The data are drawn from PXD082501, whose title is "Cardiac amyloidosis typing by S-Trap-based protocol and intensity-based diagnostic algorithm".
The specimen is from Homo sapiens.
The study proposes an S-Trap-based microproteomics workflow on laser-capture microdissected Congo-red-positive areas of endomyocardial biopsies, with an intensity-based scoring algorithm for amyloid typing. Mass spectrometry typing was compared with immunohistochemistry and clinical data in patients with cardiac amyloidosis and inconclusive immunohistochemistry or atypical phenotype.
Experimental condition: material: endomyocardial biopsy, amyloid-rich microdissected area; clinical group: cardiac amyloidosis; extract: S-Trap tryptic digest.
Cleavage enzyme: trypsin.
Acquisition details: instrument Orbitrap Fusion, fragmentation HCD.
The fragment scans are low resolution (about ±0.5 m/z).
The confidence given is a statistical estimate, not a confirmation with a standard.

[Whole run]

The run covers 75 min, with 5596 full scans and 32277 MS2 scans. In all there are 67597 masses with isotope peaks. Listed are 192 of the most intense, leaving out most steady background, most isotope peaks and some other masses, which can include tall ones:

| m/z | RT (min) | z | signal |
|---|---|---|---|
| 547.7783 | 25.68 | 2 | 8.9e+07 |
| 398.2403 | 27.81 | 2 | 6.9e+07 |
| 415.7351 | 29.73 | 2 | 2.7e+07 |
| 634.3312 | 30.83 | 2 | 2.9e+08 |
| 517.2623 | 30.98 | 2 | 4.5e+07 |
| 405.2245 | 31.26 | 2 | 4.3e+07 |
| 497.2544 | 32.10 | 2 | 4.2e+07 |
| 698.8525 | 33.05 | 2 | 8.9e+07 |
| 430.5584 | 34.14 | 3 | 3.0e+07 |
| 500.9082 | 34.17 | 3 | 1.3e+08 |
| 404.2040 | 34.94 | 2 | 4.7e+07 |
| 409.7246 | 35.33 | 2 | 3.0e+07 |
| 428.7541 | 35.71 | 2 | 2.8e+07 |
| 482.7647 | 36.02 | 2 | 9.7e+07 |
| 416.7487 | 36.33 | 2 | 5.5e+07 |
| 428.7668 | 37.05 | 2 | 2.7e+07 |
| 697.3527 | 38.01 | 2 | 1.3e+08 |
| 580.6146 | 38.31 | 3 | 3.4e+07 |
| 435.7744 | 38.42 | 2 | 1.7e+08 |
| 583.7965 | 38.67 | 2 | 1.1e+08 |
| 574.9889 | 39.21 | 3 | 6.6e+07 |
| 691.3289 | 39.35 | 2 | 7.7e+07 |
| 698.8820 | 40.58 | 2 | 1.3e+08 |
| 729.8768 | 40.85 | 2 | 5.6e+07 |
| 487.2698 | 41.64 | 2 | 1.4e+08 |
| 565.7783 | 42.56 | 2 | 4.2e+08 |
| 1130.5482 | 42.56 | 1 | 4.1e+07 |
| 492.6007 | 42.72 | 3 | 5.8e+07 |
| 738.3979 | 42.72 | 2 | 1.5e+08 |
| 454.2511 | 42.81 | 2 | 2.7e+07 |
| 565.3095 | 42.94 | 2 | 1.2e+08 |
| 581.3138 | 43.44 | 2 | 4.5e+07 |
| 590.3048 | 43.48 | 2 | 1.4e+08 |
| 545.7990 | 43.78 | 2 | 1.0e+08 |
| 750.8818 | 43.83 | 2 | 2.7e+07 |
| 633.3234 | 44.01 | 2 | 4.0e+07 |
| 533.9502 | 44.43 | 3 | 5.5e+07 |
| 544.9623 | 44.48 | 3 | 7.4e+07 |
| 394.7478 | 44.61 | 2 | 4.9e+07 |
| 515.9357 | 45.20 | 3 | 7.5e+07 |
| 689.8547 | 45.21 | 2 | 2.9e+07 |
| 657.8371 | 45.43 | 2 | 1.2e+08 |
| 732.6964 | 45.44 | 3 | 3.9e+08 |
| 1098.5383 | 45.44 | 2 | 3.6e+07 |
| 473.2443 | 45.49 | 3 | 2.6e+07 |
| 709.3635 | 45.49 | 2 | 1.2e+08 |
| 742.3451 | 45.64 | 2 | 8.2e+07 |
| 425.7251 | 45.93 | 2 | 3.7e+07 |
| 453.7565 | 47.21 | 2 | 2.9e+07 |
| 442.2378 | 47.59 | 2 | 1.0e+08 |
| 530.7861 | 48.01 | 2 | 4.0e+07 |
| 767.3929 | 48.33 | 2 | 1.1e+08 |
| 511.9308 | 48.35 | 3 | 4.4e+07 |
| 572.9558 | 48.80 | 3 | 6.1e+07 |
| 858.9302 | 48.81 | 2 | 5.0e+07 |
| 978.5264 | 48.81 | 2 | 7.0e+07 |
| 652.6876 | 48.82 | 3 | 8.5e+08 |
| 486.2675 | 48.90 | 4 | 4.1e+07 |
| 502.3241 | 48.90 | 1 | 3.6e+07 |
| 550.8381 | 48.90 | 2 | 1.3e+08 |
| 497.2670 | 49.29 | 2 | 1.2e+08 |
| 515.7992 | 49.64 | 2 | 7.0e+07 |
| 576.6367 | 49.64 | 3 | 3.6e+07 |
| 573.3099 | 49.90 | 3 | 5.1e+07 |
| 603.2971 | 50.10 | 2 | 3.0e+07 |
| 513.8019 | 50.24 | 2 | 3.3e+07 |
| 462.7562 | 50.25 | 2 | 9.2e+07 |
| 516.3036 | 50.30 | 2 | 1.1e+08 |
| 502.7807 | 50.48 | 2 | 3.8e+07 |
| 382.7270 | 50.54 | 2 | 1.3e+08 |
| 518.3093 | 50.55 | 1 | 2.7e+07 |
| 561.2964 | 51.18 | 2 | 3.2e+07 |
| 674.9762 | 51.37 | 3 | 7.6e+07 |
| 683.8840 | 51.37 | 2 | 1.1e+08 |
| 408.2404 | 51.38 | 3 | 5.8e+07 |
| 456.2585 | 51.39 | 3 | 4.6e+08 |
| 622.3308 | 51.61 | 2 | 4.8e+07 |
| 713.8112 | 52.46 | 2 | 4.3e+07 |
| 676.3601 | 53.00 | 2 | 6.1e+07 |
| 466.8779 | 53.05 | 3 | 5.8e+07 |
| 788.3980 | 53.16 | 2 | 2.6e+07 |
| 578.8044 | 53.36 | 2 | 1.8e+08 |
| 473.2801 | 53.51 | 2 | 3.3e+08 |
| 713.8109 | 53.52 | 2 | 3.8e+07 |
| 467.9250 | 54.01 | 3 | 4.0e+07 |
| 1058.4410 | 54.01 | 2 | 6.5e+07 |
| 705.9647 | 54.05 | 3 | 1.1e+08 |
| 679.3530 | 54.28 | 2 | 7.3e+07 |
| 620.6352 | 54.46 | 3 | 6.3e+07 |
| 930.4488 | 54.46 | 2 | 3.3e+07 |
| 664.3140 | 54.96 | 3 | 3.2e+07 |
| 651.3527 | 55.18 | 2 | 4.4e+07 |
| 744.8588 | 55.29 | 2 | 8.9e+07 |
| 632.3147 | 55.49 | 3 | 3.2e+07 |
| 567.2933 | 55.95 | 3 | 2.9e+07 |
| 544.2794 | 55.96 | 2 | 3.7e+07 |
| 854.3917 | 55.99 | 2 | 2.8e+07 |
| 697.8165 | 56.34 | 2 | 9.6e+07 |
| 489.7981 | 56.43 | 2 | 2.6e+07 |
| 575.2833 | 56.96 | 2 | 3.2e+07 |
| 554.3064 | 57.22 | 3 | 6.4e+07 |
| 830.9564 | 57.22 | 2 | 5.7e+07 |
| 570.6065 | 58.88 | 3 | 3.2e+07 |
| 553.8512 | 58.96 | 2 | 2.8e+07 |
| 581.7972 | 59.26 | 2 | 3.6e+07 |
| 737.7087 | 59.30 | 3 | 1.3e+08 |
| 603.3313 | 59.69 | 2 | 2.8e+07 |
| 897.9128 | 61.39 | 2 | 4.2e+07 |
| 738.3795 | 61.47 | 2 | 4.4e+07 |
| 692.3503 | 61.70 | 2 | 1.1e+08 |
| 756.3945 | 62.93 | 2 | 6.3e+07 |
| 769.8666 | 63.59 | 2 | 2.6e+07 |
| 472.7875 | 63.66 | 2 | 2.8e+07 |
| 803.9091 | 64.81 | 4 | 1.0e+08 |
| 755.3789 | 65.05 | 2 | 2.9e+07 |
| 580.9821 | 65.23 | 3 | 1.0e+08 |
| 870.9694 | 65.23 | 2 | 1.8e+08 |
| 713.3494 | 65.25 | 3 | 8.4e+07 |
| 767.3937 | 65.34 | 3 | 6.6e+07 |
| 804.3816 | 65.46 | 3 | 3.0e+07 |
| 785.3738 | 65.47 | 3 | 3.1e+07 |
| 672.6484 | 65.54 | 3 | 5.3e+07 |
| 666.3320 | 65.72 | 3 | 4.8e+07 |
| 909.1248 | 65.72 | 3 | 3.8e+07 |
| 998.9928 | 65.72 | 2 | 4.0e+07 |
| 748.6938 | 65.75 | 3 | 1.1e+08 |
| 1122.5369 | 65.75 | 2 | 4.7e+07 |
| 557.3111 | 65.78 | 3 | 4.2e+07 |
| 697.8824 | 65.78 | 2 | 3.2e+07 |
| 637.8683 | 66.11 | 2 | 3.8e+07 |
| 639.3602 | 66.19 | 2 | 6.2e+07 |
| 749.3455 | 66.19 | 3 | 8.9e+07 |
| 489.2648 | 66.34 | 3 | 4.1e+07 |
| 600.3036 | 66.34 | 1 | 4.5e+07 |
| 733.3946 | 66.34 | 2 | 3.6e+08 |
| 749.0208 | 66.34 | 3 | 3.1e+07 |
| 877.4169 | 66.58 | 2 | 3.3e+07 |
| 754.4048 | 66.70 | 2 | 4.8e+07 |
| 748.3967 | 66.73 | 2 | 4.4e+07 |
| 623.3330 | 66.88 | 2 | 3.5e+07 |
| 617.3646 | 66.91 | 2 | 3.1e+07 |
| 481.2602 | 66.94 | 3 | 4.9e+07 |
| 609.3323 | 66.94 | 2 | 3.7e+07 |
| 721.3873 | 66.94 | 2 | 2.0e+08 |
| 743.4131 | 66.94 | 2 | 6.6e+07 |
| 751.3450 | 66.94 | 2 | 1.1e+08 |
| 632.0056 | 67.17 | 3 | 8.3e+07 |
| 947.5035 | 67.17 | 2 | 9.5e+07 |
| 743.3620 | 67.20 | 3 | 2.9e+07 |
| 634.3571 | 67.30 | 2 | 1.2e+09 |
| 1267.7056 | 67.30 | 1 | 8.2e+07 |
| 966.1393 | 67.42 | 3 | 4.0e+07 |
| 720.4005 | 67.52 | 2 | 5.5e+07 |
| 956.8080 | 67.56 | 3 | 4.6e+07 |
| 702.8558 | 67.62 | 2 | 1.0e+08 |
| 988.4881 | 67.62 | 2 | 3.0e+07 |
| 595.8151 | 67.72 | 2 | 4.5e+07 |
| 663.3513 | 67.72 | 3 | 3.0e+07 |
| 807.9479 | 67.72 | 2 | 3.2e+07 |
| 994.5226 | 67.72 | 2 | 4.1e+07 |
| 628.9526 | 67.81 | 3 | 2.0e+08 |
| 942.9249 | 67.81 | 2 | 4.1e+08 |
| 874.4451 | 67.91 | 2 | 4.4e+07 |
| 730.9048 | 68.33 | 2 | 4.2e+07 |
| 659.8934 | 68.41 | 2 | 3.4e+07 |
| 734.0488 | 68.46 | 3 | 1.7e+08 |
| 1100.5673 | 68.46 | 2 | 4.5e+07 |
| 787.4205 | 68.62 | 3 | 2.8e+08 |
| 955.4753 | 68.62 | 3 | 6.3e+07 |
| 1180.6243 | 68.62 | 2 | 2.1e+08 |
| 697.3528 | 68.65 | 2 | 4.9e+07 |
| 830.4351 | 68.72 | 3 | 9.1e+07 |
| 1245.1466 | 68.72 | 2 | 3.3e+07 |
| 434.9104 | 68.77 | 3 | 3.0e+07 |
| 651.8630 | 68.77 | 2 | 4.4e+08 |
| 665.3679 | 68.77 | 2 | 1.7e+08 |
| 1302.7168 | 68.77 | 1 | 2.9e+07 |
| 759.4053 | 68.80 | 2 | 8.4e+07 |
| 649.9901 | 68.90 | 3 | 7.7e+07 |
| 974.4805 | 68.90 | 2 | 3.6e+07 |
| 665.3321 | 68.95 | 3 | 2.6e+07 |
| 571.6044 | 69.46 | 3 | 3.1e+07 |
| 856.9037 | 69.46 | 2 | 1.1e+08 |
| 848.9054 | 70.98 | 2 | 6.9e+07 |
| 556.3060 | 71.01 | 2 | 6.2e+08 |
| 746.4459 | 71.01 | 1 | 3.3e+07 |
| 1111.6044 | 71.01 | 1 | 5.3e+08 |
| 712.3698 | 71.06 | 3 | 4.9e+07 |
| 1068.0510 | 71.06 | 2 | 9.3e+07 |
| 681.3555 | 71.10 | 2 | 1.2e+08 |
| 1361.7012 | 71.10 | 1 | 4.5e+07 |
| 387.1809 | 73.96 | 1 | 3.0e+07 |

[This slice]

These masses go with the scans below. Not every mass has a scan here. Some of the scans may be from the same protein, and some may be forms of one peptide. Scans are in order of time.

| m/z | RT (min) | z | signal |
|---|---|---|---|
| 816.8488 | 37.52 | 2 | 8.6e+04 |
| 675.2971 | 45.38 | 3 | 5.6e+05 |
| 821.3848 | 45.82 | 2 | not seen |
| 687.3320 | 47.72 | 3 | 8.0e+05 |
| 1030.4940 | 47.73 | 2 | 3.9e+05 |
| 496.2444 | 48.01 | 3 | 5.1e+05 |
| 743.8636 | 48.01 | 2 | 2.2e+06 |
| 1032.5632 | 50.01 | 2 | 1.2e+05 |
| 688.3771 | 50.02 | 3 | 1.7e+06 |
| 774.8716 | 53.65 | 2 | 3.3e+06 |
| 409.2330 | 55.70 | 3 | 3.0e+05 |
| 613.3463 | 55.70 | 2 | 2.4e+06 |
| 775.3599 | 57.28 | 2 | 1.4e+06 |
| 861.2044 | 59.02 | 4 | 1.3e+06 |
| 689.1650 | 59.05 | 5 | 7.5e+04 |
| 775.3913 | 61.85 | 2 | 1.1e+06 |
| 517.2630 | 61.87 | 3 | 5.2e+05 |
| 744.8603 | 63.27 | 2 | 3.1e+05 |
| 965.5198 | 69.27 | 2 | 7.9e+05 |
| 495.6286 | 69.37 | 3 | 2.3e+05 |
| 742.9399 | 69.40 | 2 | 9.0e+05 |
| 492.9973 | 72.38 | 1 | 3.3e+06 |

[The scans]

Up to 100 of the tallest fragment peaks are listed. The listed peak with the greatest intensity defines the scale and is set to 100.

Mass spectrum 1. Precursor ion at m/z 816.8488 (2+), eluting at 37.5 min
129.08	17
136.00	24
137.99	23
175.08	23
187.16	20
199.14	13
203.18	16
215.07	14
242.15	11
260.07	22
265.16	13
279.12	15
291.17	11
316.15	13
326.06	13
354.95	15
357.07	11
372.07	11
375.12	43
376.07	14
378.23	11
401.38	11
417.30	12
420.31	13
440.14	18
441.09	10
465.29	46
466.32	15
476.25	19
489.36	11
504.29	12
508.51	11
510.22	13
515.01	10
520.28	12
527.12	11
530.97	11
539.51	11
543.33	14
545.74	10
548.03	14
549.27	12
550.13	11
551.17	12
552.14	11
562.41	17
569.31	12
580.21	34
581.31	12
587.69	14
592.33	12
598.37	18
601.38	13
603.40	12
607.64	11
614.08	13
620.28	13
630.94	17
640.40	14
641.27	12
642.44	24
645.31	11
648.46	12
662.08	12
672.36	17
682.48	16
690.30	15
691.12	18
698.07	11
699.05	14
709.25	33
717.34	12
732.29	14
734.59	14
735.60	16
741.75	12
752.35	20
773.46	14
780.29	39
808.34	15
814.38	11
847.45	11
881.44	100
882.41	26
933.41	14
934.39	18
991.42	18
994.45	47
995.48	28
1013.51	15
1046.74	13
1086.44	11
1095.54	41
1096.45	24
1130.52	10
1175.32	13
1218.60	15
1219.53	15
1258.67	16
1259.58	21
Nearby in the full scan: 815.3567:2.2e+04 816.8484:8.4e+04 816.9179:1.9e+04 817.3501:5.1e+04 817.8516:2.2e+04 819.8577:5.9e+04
First choice: DSGDYTITAEN(+0.98)SSGSK (confidence 98%)
Peak assignments: y3 291.17, y4 378.23, y5 465.29, y6 580.21, y7 709.25, y8 780.29, y9 881.44, y10 994.45, y11 1095.54, y12 1258.67, b2 203.18, b3 260.07, b4 375.12, b7 752.35, y1-18 129.08, b3-18 242.15, b4-18 357.07, a2 175.08, a5 510.22, immonium Y 136.00, b4 iso1 376.07, y5 iso1 466.32, y6 iso1 581.31, y9 iso1 882.41, y10 iso1 995.48, y11 iso1 1096.45

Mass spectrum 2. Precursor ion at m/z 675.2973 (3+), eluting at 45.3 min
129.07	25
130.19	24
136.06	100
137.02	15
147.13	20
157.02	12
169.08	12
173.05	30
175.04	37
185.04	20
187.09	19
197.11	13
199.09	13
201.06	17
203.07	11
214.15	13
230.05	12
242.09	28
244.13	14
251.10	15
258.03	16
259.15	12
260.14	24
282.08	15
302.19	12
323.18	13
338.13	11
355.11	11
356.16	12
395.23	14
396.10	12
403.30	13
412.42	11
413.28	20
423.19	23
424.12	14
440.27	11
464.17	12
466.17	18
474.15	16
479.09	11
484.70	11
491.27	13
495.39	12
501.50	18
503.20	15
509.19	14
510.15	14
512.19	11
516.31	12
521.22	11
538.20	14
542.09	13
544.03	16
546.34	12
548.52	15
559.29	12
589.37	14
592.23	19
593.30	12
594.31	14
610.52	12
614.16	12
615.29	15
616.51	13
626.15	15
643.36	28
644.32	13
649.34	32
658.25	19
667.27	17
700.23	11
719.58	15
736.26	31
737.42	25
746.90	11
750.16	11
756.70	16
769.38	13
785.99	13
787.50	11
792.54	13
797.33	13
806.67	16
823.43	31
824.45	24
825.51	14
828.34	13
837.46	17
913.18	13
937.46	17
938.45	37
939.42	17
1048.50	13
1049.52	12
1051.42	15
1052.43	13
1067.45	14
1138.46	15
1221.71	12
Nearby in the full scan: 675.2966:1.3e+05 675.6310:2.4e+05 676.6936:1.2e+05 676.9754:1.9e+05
First choice: DSGYYSLTAENSSGTDTQK (confidence 99%)
Peak assignments: y1 147.13, y4 491.27, y6 649.34, y7 736.26, y8 823.43, y9 937.46, b2 203.07, b3 260.14, b4 423.19, b2-18 185.04, b3-18 242.09, a2 175.04, a4 395.23, y5 or b11-18^2 592.23, immonium Y 136.06

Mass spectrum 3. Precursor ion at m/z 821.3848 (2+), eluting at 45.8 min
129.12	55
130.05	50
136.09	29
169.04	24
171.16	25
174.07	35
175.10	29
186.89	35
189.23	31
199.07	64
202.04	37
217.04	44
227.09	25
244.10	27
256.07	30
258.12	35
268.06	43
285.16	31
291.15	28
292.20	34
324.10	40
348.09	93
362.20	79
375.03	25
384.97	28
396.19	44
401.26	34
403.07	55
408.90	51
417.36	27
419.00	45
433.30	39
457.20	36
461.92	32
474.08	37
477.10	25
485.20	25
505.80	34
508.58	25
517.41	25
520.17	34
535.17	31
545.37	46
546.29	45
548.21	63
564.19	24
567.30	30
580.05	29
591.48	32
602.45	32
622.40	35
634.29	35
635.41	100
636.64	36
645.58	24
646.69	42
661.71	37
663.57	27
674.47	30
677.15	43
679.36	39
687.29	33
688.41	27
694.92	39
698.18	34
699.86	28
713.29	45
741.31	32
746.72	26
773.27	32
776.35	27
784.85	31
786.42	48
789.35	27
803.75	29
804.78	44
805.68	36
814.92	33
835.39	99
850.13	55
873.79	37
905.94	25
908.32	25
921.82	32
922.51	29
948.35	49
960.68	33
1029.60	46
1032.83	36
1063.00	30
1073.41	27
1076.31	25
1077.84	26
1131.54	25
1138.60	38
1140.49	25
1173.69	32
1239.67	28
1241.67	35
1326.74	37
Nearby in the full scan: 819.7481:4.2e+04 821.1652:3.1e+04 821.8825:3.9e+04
First choice: DTGEYQITVSN(+0.98)AAGSK (confidence 98%)
Peak assignments: y3 291.15, y4 362.20, y5 433.30, y6 548.21, y9 835.39, y10 948.35, y12 1239.67, y14^2 713.29, b2 217.04, b4 403.07, b8 908.32, b2-18 199.07, b3-18 256.07, b4-18 384.97, b7-18 789.35, a4 375.03, immonium Y 136.09

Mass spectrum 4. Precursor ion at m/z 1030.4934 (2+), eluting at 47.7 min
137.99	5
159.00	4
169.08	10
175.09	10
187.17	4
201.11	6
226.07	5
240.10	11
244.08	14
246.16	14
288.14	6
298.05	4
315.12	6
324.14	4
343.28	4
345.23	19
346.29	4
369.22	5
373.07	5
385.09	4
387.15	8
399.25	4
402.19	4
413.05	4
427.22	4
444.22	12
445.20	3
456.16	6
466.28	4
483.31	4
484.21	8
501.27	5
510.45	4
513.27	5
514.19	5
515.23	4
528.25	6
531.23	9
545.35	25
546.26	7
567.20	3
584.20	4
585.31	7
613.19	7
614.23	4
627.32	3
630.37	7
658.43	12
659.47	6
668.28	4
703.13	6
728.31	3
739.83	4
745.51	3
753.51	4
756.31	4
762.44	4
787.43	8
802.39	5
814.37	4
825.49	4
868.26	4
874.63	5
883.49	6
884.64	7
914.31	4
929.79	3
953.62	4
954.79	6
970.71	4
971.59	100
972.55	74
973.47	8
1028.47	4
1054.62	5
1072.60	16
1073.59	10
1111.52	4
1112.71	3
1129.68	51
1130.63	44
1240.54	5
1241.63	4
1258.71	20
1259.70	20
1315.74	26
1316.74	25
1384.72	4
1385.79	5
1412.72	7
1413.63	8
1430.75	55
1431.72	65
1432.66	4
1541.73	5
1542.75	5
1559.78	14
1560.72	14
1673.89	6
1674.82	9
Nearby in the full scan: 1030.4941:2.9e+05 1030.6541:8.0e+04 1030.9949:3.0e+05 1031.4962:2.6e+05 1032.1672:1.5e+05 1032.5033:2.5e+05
First choice: VSAENEN(+0.98)GEGTPSEITVVAR (confidence 99%)
Peak assignments: y1 175.09, y2 246.16, y3 345.23, y4 444.22, y5 545.35, y6 658.43, y7 787.43, y8 874.63, y9 971.59, y10 1072.60, y11 1129.68, y12 1258.71, y13 1315.74, y14 1430.75, y15 1559.78, y16 1673.89, b2 187.17, b4 387.15, b5 501.27, b6 630.37, b8 802.39, y4-17 427.22, y9-18 953.62, y10-18 1054.62, y14-18 1412.72, y14-17 1413.63, y15-18 1541.73, y15-17 1542.75, b2-18 169.08, b3-18 240.10, b4-18 369.22, b5-18 483.31, b5-17 484.21, b6-17 613.19, b7-17 728.31, b9-17 914.31, y4 iso1 445.20, y5 iso1 546.26, y6 iso1 659.47, y9 iso1 972.55, y10 iso1 1073.59, y11 iso1 1130.63, y12 iso1 1259.70, y13 iso1 1316.74, y15 iso1 1560.72

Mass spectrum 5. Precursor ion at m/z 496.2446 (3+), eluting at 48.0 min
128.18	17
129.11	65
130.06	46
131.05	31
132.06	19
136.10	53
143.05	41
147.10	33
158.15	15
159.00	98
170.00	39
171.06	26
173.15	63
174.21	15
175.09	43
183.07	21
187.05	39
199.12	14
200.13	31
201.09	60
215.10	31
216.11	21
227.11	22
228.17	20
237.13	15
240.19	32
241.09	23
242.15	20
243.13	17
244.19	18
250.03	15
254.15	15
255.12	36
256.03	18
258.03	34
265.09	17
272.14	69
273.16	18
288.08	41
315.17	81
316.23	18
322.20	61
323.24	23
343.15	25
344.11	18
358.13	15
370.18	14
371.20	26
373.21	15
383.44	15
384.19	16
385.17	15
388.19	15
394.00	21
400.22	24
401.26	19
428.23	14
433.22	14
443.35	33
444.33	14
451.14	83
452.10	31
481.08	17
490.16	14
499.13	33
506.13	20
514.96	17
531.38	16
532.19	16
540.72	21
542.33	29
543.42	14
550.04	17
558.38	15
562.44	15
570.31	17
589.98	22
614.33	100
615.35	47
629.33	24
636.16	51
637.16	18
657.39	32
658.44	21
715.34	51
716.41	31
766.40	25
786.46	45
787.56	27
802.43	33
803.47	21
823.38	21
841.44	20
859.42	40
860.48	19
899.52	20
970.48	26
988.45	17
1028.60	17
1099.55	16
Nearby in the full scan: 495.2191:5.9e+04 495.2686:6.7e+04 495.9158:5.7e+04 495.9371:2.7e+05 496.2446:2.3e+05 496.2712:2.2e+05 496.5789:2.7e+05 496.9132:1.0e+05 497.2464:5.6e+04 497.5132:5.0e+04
First choice: VTGLQEGSTYEFR (confidence 99%)
Peak assignments: y1 175.09, y2 322.20, y3 451.14, y4 614.33, y5 715.34, y5^2 358.13, y6 802.43, y7 859.42, y8 988.45, b2 201.09, b3 258.03, b4 371.20, b5 499.13, b6^2 315.17, y3-18 433.22, b2-18 183.07, b9-18^2 428.23, a2 173.15, immonium Y 136.10, y3 iso1 452.10, y5 iso1 716.41, y6 iso1 803.47, y7 iso1 860.48

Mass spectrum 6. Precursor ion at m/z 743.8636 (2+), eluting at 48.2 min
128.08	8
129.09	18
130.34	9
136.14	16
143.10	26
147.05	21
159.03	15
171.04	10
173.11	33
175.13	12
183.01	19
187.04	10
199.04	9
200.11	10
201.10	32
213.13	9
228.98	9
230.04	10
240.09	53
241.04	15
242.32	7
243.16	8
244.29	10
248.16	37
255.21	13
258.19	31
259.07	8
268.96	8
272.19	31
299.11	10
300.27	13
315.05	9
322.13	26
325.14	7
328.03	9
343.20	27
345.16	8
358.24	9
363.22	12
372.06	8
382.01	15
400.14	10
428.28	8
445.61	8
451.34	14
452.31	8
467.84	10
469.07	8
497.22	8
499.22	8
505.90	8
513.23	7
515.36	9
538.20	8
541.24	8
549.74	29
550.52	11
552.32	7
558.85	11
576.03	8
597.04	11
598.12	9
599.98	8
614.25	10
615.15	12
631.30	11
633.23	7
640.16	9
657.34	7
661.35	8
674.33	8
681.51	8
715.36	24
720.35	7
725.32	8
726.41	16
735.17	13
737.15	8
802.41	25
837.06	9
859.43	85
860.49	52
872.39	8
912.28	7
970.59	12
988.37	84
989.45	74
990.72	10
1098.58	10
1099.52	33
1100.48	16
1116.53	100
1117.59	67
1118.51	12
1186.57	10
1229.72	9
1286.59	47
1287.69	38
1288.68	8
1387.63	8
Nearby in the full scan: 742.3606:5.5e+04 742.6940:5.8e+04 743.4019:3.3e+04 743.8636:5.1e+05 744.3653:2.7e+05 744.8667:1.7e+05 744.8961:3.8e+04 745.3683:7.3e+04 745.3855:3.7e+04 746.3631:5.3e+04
Same neutral mass as scan 5, at another charge and at about the same time. Shared peaks include scan 5's y1, y2, y3, y4, y5, y6, y7 and y8.
First choice: VTGLQEGSTYEFR (confidence 99%)
Peak assignments: y1 175.13, y2 322.13, y3 451.34, y4 614.25, y5 715.36, y6 802.41, y7 859.43, y8 988.37, y9 1116.53, y9^2 558.85, y10 1229.72, y11 1286.59, y12 1387.63, b2 201.10, b3 258.19, b5 499.22, y9-17 1099.52, b3-18 240.09, a2 173.11, a4 343.20, a7 657.34, precursor-18^2 735.17, immonium Y 136.14, y7 iso1 860.49, y9-17 iso1 1100.48, y9 iso1 1117.59, y11 iso1 1287.69

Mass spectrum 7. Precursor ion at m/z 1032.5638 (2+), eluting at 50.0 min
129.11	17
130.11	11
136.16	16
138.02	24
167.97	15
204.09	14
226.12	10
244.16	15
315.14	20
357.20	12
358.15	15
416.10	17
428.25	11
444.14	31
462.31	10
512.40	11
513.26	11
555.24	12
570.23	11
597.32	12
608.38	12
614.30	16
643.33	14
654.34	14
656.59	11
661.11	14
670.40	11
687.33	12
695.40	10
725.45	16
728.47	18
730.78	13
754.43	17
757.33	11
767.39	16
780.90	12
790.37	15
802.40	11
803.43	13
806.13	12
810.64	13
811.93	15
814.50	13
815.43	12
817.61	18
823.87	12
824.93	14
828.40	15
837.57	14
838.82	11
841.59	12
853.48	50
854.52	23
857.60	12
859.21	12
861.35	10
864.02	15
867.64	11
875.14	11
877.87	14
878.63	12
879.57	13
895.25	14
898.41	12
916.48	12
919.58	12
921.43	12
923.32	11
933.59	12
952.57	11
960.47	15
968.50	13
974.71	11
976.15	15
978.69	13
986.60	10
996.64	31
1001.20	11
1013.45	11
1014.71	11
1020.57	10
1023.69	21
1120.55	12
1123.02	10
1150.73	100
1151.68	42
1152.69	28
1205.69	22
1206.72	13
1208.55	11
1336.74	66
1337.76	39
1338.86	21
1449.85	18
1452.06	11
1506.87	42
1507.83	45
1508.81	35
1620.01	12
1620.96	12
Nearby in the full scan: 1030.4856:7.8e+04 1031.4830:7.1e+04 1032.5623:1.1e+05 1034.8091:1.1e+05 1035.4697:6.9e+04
First choice: AENEIGIGEPSLPSRPVVAK selected as M+1 (confidence 99%)
Peak assignments: y5 513.26, y8 853.48, y11 1150.73, y13 1336.74, y14 1449.85, y14^2 725.45, y15 1506.87, y16 1620.01, y16^2 810.64, y17^2 875.14, y19^2 996.64, b3 315.14, b4 444.14, b6 614.30, y1-18 129.11, b6-17 597.32, b8-17 767.39, a4 or y4 416.10, y8 iso1 854.52, y11 iso1 1151.68, y13 iso1 1337.76, y15 iso1 1507.83, y16 iso1 1620.96

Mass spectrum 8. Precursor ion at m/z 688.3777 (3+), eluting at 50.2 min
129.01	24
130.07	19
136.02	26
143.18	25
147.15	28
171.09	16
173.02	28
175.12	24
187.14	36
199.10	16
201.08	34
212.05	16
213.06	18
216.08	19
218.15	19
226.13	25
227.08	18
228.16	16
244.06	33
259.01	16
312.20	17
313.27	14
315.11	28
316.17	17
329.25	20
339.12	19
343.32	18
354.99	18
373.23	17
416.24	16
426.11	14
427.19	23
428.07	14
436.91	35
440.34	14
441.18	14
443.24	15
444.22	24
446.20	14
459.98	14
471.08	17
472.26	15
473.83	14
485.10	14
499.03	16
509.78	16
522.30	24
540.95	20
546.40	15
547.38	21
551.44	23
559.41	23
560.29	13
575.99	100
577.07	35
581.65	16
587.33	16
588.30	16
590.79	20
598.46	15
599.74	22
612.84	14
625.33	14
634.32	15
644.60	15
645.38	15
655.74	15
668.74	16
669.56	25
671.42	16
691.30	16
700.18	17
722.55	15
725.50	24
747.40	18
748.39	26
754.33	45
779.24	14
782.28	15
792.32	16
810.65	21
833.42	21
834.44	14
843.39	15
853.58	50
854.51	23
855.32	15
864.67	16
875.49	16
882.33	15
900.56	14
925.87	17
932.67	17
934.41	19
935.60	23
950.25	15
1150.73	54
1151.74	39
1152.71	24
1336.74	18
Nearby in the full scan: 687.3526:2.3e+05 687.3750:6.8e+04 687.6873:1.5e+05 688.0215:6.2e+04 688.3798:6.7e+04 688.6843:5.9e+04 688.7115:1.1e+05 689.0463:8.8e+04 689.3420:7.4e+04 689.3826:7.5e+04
First choice: AENEIGIGEPSLPSRPVVAK (confidence 99%)
Peak assignments: y1 147.15, y2 218.15, y6 669.56, y8 853.58, y11 1150.73, y11^2 575.99, y13 1336.74, y14^2 725.50, y15^2 754.33, y16^2 810.65, y17^2 875.49, b2 201.08, b3 315.11, b4 444.22, y4 or a4 416.24, y8 iso1 854.51, y11 iso1 1151.74

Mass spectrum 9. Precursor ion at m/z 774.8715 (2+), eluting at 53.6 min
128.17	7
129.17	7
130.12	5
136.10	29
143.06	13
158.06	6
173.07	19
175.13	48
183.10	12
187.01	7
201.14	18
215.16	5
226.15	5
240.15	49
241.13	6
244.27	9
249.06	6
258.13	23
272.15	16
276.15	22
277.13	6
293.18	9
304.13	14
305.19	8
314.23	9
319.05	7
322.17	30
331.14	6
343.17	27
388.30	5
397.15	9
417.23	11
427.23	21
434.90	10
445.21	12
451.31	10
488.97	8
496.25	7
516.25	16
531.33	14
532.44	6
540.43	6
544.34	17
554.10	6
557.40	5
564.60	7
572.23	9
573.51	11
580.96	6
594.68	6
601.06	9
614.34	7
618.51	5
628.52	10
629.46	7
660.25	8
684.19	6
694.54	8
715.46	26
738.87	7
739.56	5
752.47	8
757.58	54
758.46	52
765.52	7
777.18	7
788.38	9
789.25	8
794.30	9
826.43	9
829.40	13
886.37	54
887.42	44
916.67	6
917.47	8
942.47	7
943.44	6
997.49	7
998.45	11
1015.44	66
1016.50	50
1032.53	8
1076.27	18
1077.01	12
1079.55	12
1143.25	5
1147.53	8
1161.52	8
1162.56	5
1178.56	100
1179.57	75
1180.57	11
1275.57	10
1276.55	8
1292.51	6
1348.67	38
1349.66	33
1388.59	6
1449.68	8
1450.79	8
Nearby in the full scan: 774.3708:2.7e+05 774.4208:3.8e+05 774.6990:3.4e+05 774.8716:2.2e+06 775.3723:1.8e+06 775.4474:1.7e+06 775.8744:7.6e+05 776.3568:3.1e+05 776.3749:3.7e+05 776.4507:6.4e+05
First choice: VTGLYEGNTYEFR (confidence 99%)
Peak assignments: y1 175.13, y2 322.17, y3 451.31, y4 614.34, y5 715.46, y6 829.40, y7 886.37, y8 1015.44, y9 1178.56, y11 1348.67, y12 1449.68, b2 201.14, b3 258.13, y1-17 158.06, y2-18 304.13, y7-18^2 434.90, y8-18 997.49, y8-17 998.45, y9-17 1161.52, b2-18 183.10, b3-18 240.15, b5-18 516.25, b9-18 917.47, a2 173.07, a4 343.17, immonium Y 136.10, y8 iso1 1016.50, y9-17 iso1 1162.56, y9 iso1 1179.57, y11 iso1 1349.66, y12 iso1 1450.79

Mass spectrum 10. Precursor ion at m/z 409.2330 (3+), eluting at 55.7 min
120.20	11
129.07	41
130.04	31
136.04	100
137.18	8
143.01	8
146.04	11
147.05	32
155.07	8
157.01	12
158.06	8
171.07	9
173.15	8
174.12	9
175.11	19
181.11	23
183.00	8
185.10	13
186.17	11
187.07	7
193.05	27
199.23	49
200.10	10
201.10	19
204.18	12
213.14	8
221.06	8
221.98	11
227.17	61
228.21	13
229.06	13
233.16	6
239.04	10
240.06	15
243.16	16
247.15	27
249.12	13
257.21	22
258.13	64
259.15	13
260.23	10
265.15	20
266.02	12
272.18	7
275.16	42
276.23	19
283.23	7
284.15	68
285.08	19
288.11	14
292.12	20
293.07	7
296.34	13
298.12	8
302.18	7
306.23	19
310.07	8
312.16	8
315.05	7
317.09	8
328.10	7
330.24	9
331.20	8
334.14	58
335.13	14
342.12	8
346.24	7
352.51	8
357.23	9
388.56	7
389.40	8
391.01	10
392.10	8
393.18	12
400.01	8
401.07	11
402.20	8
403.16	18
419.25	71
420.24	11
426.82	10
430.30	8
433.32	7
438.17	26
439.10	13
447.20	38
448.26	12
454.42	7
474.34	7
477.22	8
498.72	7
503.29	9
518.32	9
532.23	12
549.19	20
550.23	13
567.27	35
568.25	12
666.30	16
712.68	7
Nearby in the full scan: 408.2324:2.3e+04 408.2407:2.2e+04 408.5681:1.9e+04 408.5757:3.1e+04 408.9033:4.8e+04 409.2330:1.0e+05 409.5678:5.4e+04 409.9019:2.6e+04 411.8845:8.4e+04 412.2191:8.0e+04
First choice: ILGYIVEYQK (confidence 99%)
Peak assignments: y1 147.05, y2 275.16, y3 438.17, y4 567.27, y5 666.30, y5^2 334.14, b2 227.17, b3 284.15, b4 447.20, b6^2 330.24, y1-18 129.07, y2-17 258.13, y4-18 549.19, a2 199.23, immonium Y 136.04, b4 iso1 448.26, y4 iso1 568.25

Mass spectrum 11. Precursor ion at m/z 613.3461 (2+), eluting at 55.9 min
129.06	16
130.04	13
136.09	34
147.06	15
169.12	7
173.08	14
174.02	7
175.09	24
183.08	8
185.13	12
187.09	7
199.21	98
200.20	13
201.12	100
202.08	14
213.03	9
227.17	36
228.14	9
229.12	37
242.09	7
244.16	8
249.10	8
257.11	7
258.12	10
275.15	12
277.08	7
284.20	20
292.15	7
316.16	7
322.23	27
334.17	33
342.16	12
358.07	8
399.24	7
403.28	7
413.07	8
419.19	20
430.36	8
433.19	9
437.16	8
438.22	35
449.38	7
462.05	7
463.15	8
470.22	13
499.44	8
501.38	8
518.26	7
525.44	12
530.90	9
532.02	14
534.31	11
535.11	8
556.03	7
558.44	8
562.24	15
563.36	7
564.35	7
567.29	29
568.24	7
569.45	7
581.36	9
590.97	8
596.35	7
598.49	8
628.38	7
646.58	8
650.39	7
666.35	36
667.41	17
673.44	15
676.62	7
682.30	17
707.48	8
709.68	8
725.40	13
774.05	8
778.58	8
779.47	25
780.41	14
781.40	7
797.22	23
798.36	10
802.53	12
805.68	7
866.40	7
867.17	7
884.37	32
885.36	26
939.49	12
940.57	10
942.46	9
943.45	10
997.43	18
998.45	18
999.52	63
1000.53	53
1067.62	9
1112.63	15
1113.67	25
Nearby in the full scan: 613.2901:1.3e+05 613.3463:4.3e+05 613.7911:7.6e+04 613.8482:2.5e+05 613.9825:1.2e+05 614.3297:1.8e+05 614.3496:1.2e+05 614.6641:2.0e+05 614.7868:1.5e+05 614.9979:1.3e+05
The same neutral mass as scan 10, in a different charge state and at about the same time. The peaks in common include scan 10's b2, b3, y1, y2, y3, y4, y5 and y5^2.
First choice: ILGYIVEYQK (confidence 99%)
Peak assignments: y1 147.06, y2 275.15, y3 438.22, y4 567.29, y5 666.35, y5^2 334.17, y6 779.47, y7 942.46, y8 999.52, y9 1112.63, b2 227.17, b3 284.20, y1-18 129.06, y2-18 257.11, y2-17 258.12, a2 199.21, a4 419.19, immonium Y 136.09, y4 iso1 568.24, y5 iso1 667.41, y6 iso1 780.41

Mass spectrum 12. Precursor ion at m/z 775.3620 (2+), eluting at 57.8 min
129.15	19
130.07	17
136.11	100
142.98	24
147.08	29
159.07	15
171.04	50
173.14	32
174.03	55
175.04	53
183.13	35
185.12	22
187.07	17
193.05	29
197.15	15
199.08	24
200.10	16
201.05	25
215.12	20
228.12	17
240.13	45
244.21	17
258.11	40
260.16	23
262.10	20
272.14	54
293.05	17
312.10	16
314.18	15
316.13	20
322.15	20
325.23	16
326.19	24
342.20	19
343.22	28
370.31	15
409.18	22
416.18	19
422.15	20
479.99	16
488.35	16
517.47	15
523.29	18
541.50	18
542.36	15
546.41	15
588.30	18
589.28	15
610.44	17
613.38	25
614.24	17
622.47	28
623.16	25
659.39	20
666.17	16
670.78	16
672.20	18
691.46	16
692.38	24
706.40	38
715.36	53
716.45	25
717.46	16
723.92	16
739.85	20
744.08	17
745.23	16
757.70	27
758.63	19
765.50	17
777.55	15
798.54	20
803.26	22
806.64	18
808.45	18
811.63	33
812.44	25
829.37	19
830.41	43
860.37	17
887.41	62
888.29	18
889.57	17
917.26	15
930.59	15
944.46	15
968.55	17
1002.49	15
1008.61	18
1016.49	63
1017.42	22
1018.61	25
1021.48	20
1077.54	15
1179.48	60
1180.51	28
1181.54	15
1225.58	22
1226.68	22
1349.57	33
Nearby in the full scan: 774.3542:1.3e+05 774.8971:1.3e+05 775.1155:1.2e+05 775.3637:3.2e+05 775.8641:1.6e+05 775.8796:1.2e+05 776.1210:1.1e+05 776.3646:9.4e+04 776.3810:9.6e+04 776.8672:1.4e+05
Compared with scan 9, this peptide measures about 0.98 Da heavier. The peaks in common include scan 9's b2, b3, y2, y4 and y5.
First choice: VTGLYEGN(+0.98)TYEFR (confidence 95%)
Peak assignments: y2 322.15, y4 614.24, y5 715.36, y6 830.41, y7 887.41, y8 1016.49, y9 1179.48, y11 1349.57, b2 201.05, b3 258.11, b2-18 183.13, b3-18 240.13, a2 173.14, a4 343.22, immonium Y 136.11, y5 iso1 716.45, y7 iso1 888.29, y8 iso1 1017.42, y9 iso1 1180.51

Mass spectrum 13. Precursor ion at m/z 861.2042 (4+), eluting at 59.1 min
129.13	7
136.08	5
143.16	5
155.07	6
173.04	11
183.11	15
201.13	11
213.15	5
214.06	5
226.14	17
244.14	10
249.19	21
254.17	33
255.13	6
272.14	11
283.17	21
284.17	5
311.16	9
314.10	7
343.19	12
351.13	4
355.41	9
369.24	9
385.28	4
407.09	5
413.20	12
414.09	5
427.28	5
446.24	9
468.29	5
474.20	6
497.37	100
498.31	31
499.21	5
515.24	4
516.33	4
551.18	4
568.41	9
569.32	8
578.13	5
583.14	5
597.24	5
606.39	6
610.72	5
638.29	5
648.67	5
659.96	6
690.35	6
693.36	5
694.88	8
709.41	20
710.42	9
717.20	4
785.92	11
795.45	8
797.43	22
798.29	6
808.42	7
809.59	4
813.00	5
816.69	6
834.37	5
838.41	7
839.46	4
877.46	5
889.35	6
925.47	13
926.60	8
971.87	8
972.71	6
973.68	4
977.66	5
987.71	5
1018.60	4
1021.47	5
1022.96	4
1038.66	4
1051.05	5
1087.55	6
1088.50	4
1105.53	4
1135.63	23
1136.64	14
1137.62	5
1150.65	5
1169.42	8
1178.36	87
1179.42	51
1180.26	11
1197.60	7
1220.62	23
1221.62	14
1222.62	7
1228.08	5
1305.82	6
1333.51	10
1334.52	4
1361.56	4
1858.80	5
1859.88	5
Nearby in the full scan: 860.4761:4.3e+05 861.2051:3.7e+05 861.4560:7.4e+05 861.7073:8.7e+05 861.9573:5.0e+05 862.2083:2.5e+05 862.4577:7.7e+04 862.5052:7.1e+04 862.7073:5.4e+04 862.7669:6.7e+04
First choice: VTAVNEYGPGVPTDVPKPVLASDPLSEPDPPRK (confidence 90%)
Peak assignments: y4 497.37, y4^2 249.19, y6 709.41, y6^2 355.41, y7 838.41, y8 925.47, y9 1038.66, y10 1135.63, y10^2 568.41, y22^2 1178.36, y22^3 785.92, y26^2 1333.51, b2 201.13, b3 272.14, b8 834.37, b11 1087.55, y1-18 129.13, y22-18^2 1169.42, b2-18 183.11, b3-18 254.17, b5-17 468.29, a2 173.04, a3 244.14, a4 343.19, immonium Y 136.08, y4 iso1 498.31, y6 iso1 710.42, y7 iso1 839.46, y8 iso1 926.60, b11 iso1 1088.50, y10 iso1 1136.64

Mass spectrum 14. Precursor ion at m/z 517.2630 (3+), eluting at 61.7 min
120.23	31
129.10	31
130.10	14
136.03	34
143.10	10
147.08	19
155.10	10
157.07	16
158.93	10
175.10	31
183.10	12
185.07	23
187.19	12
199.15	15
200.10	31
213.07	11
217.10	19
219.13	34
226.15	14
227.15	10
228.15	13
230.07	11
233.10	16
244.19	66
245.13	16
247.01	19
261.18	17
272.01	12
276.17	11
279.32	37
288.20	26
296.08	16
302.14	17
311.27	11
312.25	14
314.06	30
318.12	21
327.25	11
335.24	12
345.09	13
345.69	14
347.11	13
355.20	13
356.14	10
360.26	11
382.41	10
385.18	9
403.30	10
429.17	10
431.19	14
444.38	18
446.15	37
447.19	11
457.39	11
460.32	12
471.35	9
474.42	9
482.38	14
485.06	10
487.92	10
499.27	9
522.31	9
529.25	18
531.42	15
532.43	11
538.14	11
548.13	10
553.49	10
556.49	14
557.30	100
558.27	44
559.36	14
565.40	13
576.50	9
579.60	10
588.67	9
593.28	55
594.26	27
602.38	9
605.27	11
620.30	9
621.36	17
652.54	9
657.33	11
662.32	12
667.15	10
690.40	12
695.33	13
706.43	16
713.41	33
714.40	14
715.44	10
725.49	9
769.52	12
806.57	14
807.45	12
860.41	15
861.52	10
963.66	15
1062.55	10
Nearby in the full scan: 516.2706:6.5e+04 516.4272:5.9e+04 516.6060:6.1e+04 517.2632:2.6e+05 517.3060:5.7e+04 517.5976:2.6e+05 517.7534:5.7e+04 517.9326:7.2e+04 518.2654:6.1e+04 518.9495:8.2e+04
First choice: M(+15.99)VAQFPFGVPSEPK (confidence 99%)
Peak assignments: y1 147.08, y2 244.19, y4 460.32, y5 557.30, y5^2 279.32, y7 713.41, y8 860.41, y12^2 652.54, b2 247.01, b3 318.12, b4 446.15, b5 593.28, b6 690.40, y1-18 129.10, y2-18 226.15, y3-18 355.20, b4-17 429.17, a2 219.13, immonium F 120.23, b4 iso1 447.19, y5 iso1 558.27, b5 iso1 594.26, y7 iso1 714.40, y8 iso1 861.52

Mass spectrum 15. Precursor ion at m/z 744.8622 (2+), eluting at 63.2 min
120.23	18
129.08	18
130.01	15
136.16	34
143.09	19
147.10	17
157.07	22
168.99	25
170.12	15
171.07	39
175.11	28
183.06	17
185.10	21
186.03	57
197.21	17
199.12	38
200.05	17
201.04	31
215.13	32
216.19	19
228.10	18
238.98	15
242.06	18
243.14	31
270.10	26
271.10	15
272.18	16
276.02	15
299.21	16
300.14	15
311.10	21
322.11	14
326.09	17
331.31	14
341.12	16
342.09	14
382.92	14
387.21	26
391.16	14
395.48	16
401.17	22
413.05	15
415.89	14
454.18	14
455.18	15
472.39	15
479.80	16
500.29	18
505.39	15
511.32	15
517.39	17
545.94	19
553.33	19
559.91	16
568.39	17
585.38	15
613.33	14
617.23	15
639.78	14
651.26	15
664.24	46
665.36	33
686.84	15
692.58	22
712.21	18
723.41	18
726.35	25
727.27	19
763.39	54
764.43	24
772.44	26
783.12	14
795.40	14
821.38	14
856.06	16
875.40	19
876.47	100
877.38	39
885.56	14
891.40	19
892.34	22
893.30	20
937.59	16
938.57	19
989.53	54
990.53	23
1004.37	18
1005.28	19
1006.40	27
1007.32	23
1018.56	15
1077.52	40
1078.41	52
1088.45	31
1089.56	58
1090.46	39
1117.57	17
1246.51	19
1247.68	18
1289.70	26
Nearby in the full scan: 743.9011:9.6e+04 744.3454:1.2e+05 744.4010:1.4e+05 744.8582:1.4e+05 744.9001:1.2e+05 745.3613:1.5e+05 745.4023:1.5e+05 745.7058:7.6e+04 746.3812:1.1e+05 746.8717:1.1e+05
First choice: ANLLANN(+0.98)EYYFR (confidence 55%); alternatively ANLLAN(+0.98)NEYYFR (confidence 30%)
These differ only in where the modification sits.
Peak assignments (best match): y1 175.11, y2 322.11, y6 892.34, y7 1006.40, y8 1077.52, b2 186.03, b3 299.21, b7 712.21, b9 1004.37, y1-18 157.07, b2-17 168.99, immonium F 120.23, immonium Y 136.16

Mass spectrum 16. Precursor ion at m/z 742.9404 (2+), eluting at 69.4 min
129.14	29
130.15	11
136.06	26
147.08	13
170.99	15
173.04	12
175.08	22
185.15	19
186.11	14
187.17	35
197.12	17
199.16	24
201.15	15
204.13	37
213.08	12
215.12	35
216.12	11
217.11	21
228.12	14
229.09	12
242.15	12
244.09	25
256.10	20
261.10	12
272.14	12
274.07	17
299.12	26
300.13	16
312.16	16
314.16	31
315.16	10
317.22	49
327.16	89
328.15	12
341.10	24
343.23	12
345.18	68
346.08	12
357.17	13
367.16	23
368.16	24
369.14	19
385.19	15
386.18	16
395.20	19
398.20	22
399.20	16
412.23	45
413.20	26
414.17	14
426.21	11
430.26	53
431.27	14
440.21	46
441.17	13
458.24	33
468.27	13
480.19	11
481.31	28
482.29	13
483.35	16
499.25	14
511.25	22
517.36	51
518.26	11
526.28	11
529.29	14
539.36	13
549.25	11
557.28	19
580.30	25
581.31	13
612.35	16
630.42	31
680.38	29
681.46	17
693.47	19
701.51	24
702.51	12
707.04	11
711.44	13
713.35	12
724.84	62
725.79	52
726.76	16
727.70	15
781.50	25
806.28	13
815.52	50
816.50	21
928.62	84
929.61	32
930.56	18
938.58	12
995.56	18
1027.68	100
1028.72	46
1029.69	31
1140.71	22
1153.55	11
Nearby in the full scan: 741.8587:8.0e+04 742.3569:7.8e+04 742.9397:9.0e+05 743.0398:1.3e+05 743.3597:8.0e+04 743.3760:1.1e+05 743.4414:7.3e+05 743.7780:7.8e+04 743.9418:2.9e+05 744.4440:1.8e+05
First choice: AGDTIVLNAISILGK (confidence 99%)
Peak assignments: y1 147.08, y2 204.13, y3 317.22, y4 430.26, y5 517.36, y6 630.42, y7 701.51, y8 815.52, y9 928.62, y10 1027.68, y11 1140.71, b3 244.09, b4 345.18, b5 458.24, b6 557.28, y2-17 187.17, y4-18 412.23, b4-18 327.16, b5-18 440.21, b6-18 539.36, a6 529.29, b2 or y1-18 129.14, y4 iso1 431.27, b5-18 iso1 441.17, y5 iso1 518.26, y7 iso1 702.51, y8 iso1 816.50, y9 iso1 929.61, y10 iso1 1028.72

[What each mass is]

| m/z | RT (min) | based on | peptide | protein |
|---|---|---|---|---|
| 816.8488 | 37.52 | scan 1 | DSGDYTITAEN(+0.98)SSGSK | TTN |
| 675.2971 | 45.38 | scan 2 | DSGYYSLTAENSSGTDTQK | TTN |
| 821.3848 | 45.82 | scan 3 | DTGEYQITVSN(+0.98)AAGSK | TTN |
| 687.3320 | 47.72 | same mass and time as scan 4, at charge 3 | VSAENEN(+0.98)GEGTPSEITVVAR | TTN |
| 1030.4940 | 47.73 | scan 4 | VSAENEN(+0.98)GEGTPSEITVVAR | TTN |
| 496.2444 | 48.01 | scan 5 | VTGLQEGSTYEFR | TTN |
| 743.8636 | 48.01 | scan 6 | VTGLQEGSTYEFR | TTN |
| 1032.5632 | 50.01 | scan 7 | AENEIGIGEPSLPSRPVVAK selected as M+1 | TTN |
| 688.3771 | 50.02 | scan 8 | AENEIGIGEPSLPSRPVVAK | TTN |
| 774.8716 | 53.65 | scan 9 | VTGLYEGNTYEFR | TTN |
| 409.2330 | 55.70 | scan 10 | ILGYIVEYQK | TTN |
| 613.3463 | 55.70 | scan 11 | ILGYIVEYQK | TTN |
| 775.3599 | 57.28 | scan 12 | VTGLYEGN(+0.98)TYEFR | TTN |
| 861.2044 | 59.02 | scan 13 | VTAVNEYGPGVPTDVPKPVLASDPLSEPDPPRK | TTN |
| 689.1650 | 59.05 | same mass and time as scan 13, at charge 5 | VTAVNEYGPGVPTDVPKPVLASDPLSEPDPPRK | TTN |
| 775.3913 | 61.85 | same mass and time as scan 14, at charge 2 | M(+15.99)VAQFPFGVPSEPK | TTN |
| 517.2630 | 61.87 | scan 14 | M(+15.99)VAQFPFGVPSEPK | TTN |
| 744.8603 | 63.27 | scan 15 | ANLLANN(+0.98)EYYFR (site uncertain) | TTN |
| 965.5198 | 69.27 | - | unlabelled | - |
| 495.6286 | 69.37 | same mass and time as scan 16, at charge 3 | AGDTIVLNAISILGK | TTN |
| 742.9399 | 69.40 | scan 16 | AGDTIVLNAISILGK | TTN |
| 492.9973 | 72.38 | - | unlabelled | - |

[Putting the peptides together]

- Scans 1, 2, 3, 4, 5, 6, 7, 8, 9, 10, 11, 12, 13, 14, 15 and 16: 12 peptides of Titin (TTN, Q8WZ42). These scans cover residues 18071-18080, 18504-18519, 18691-18703, 18989-19000, 19399-19418, 19699-19731, 19892-19910, 20010-20023, 20289-20304, 20882-20901, 21319-21333 and 21560-21572 of its 34350 residues.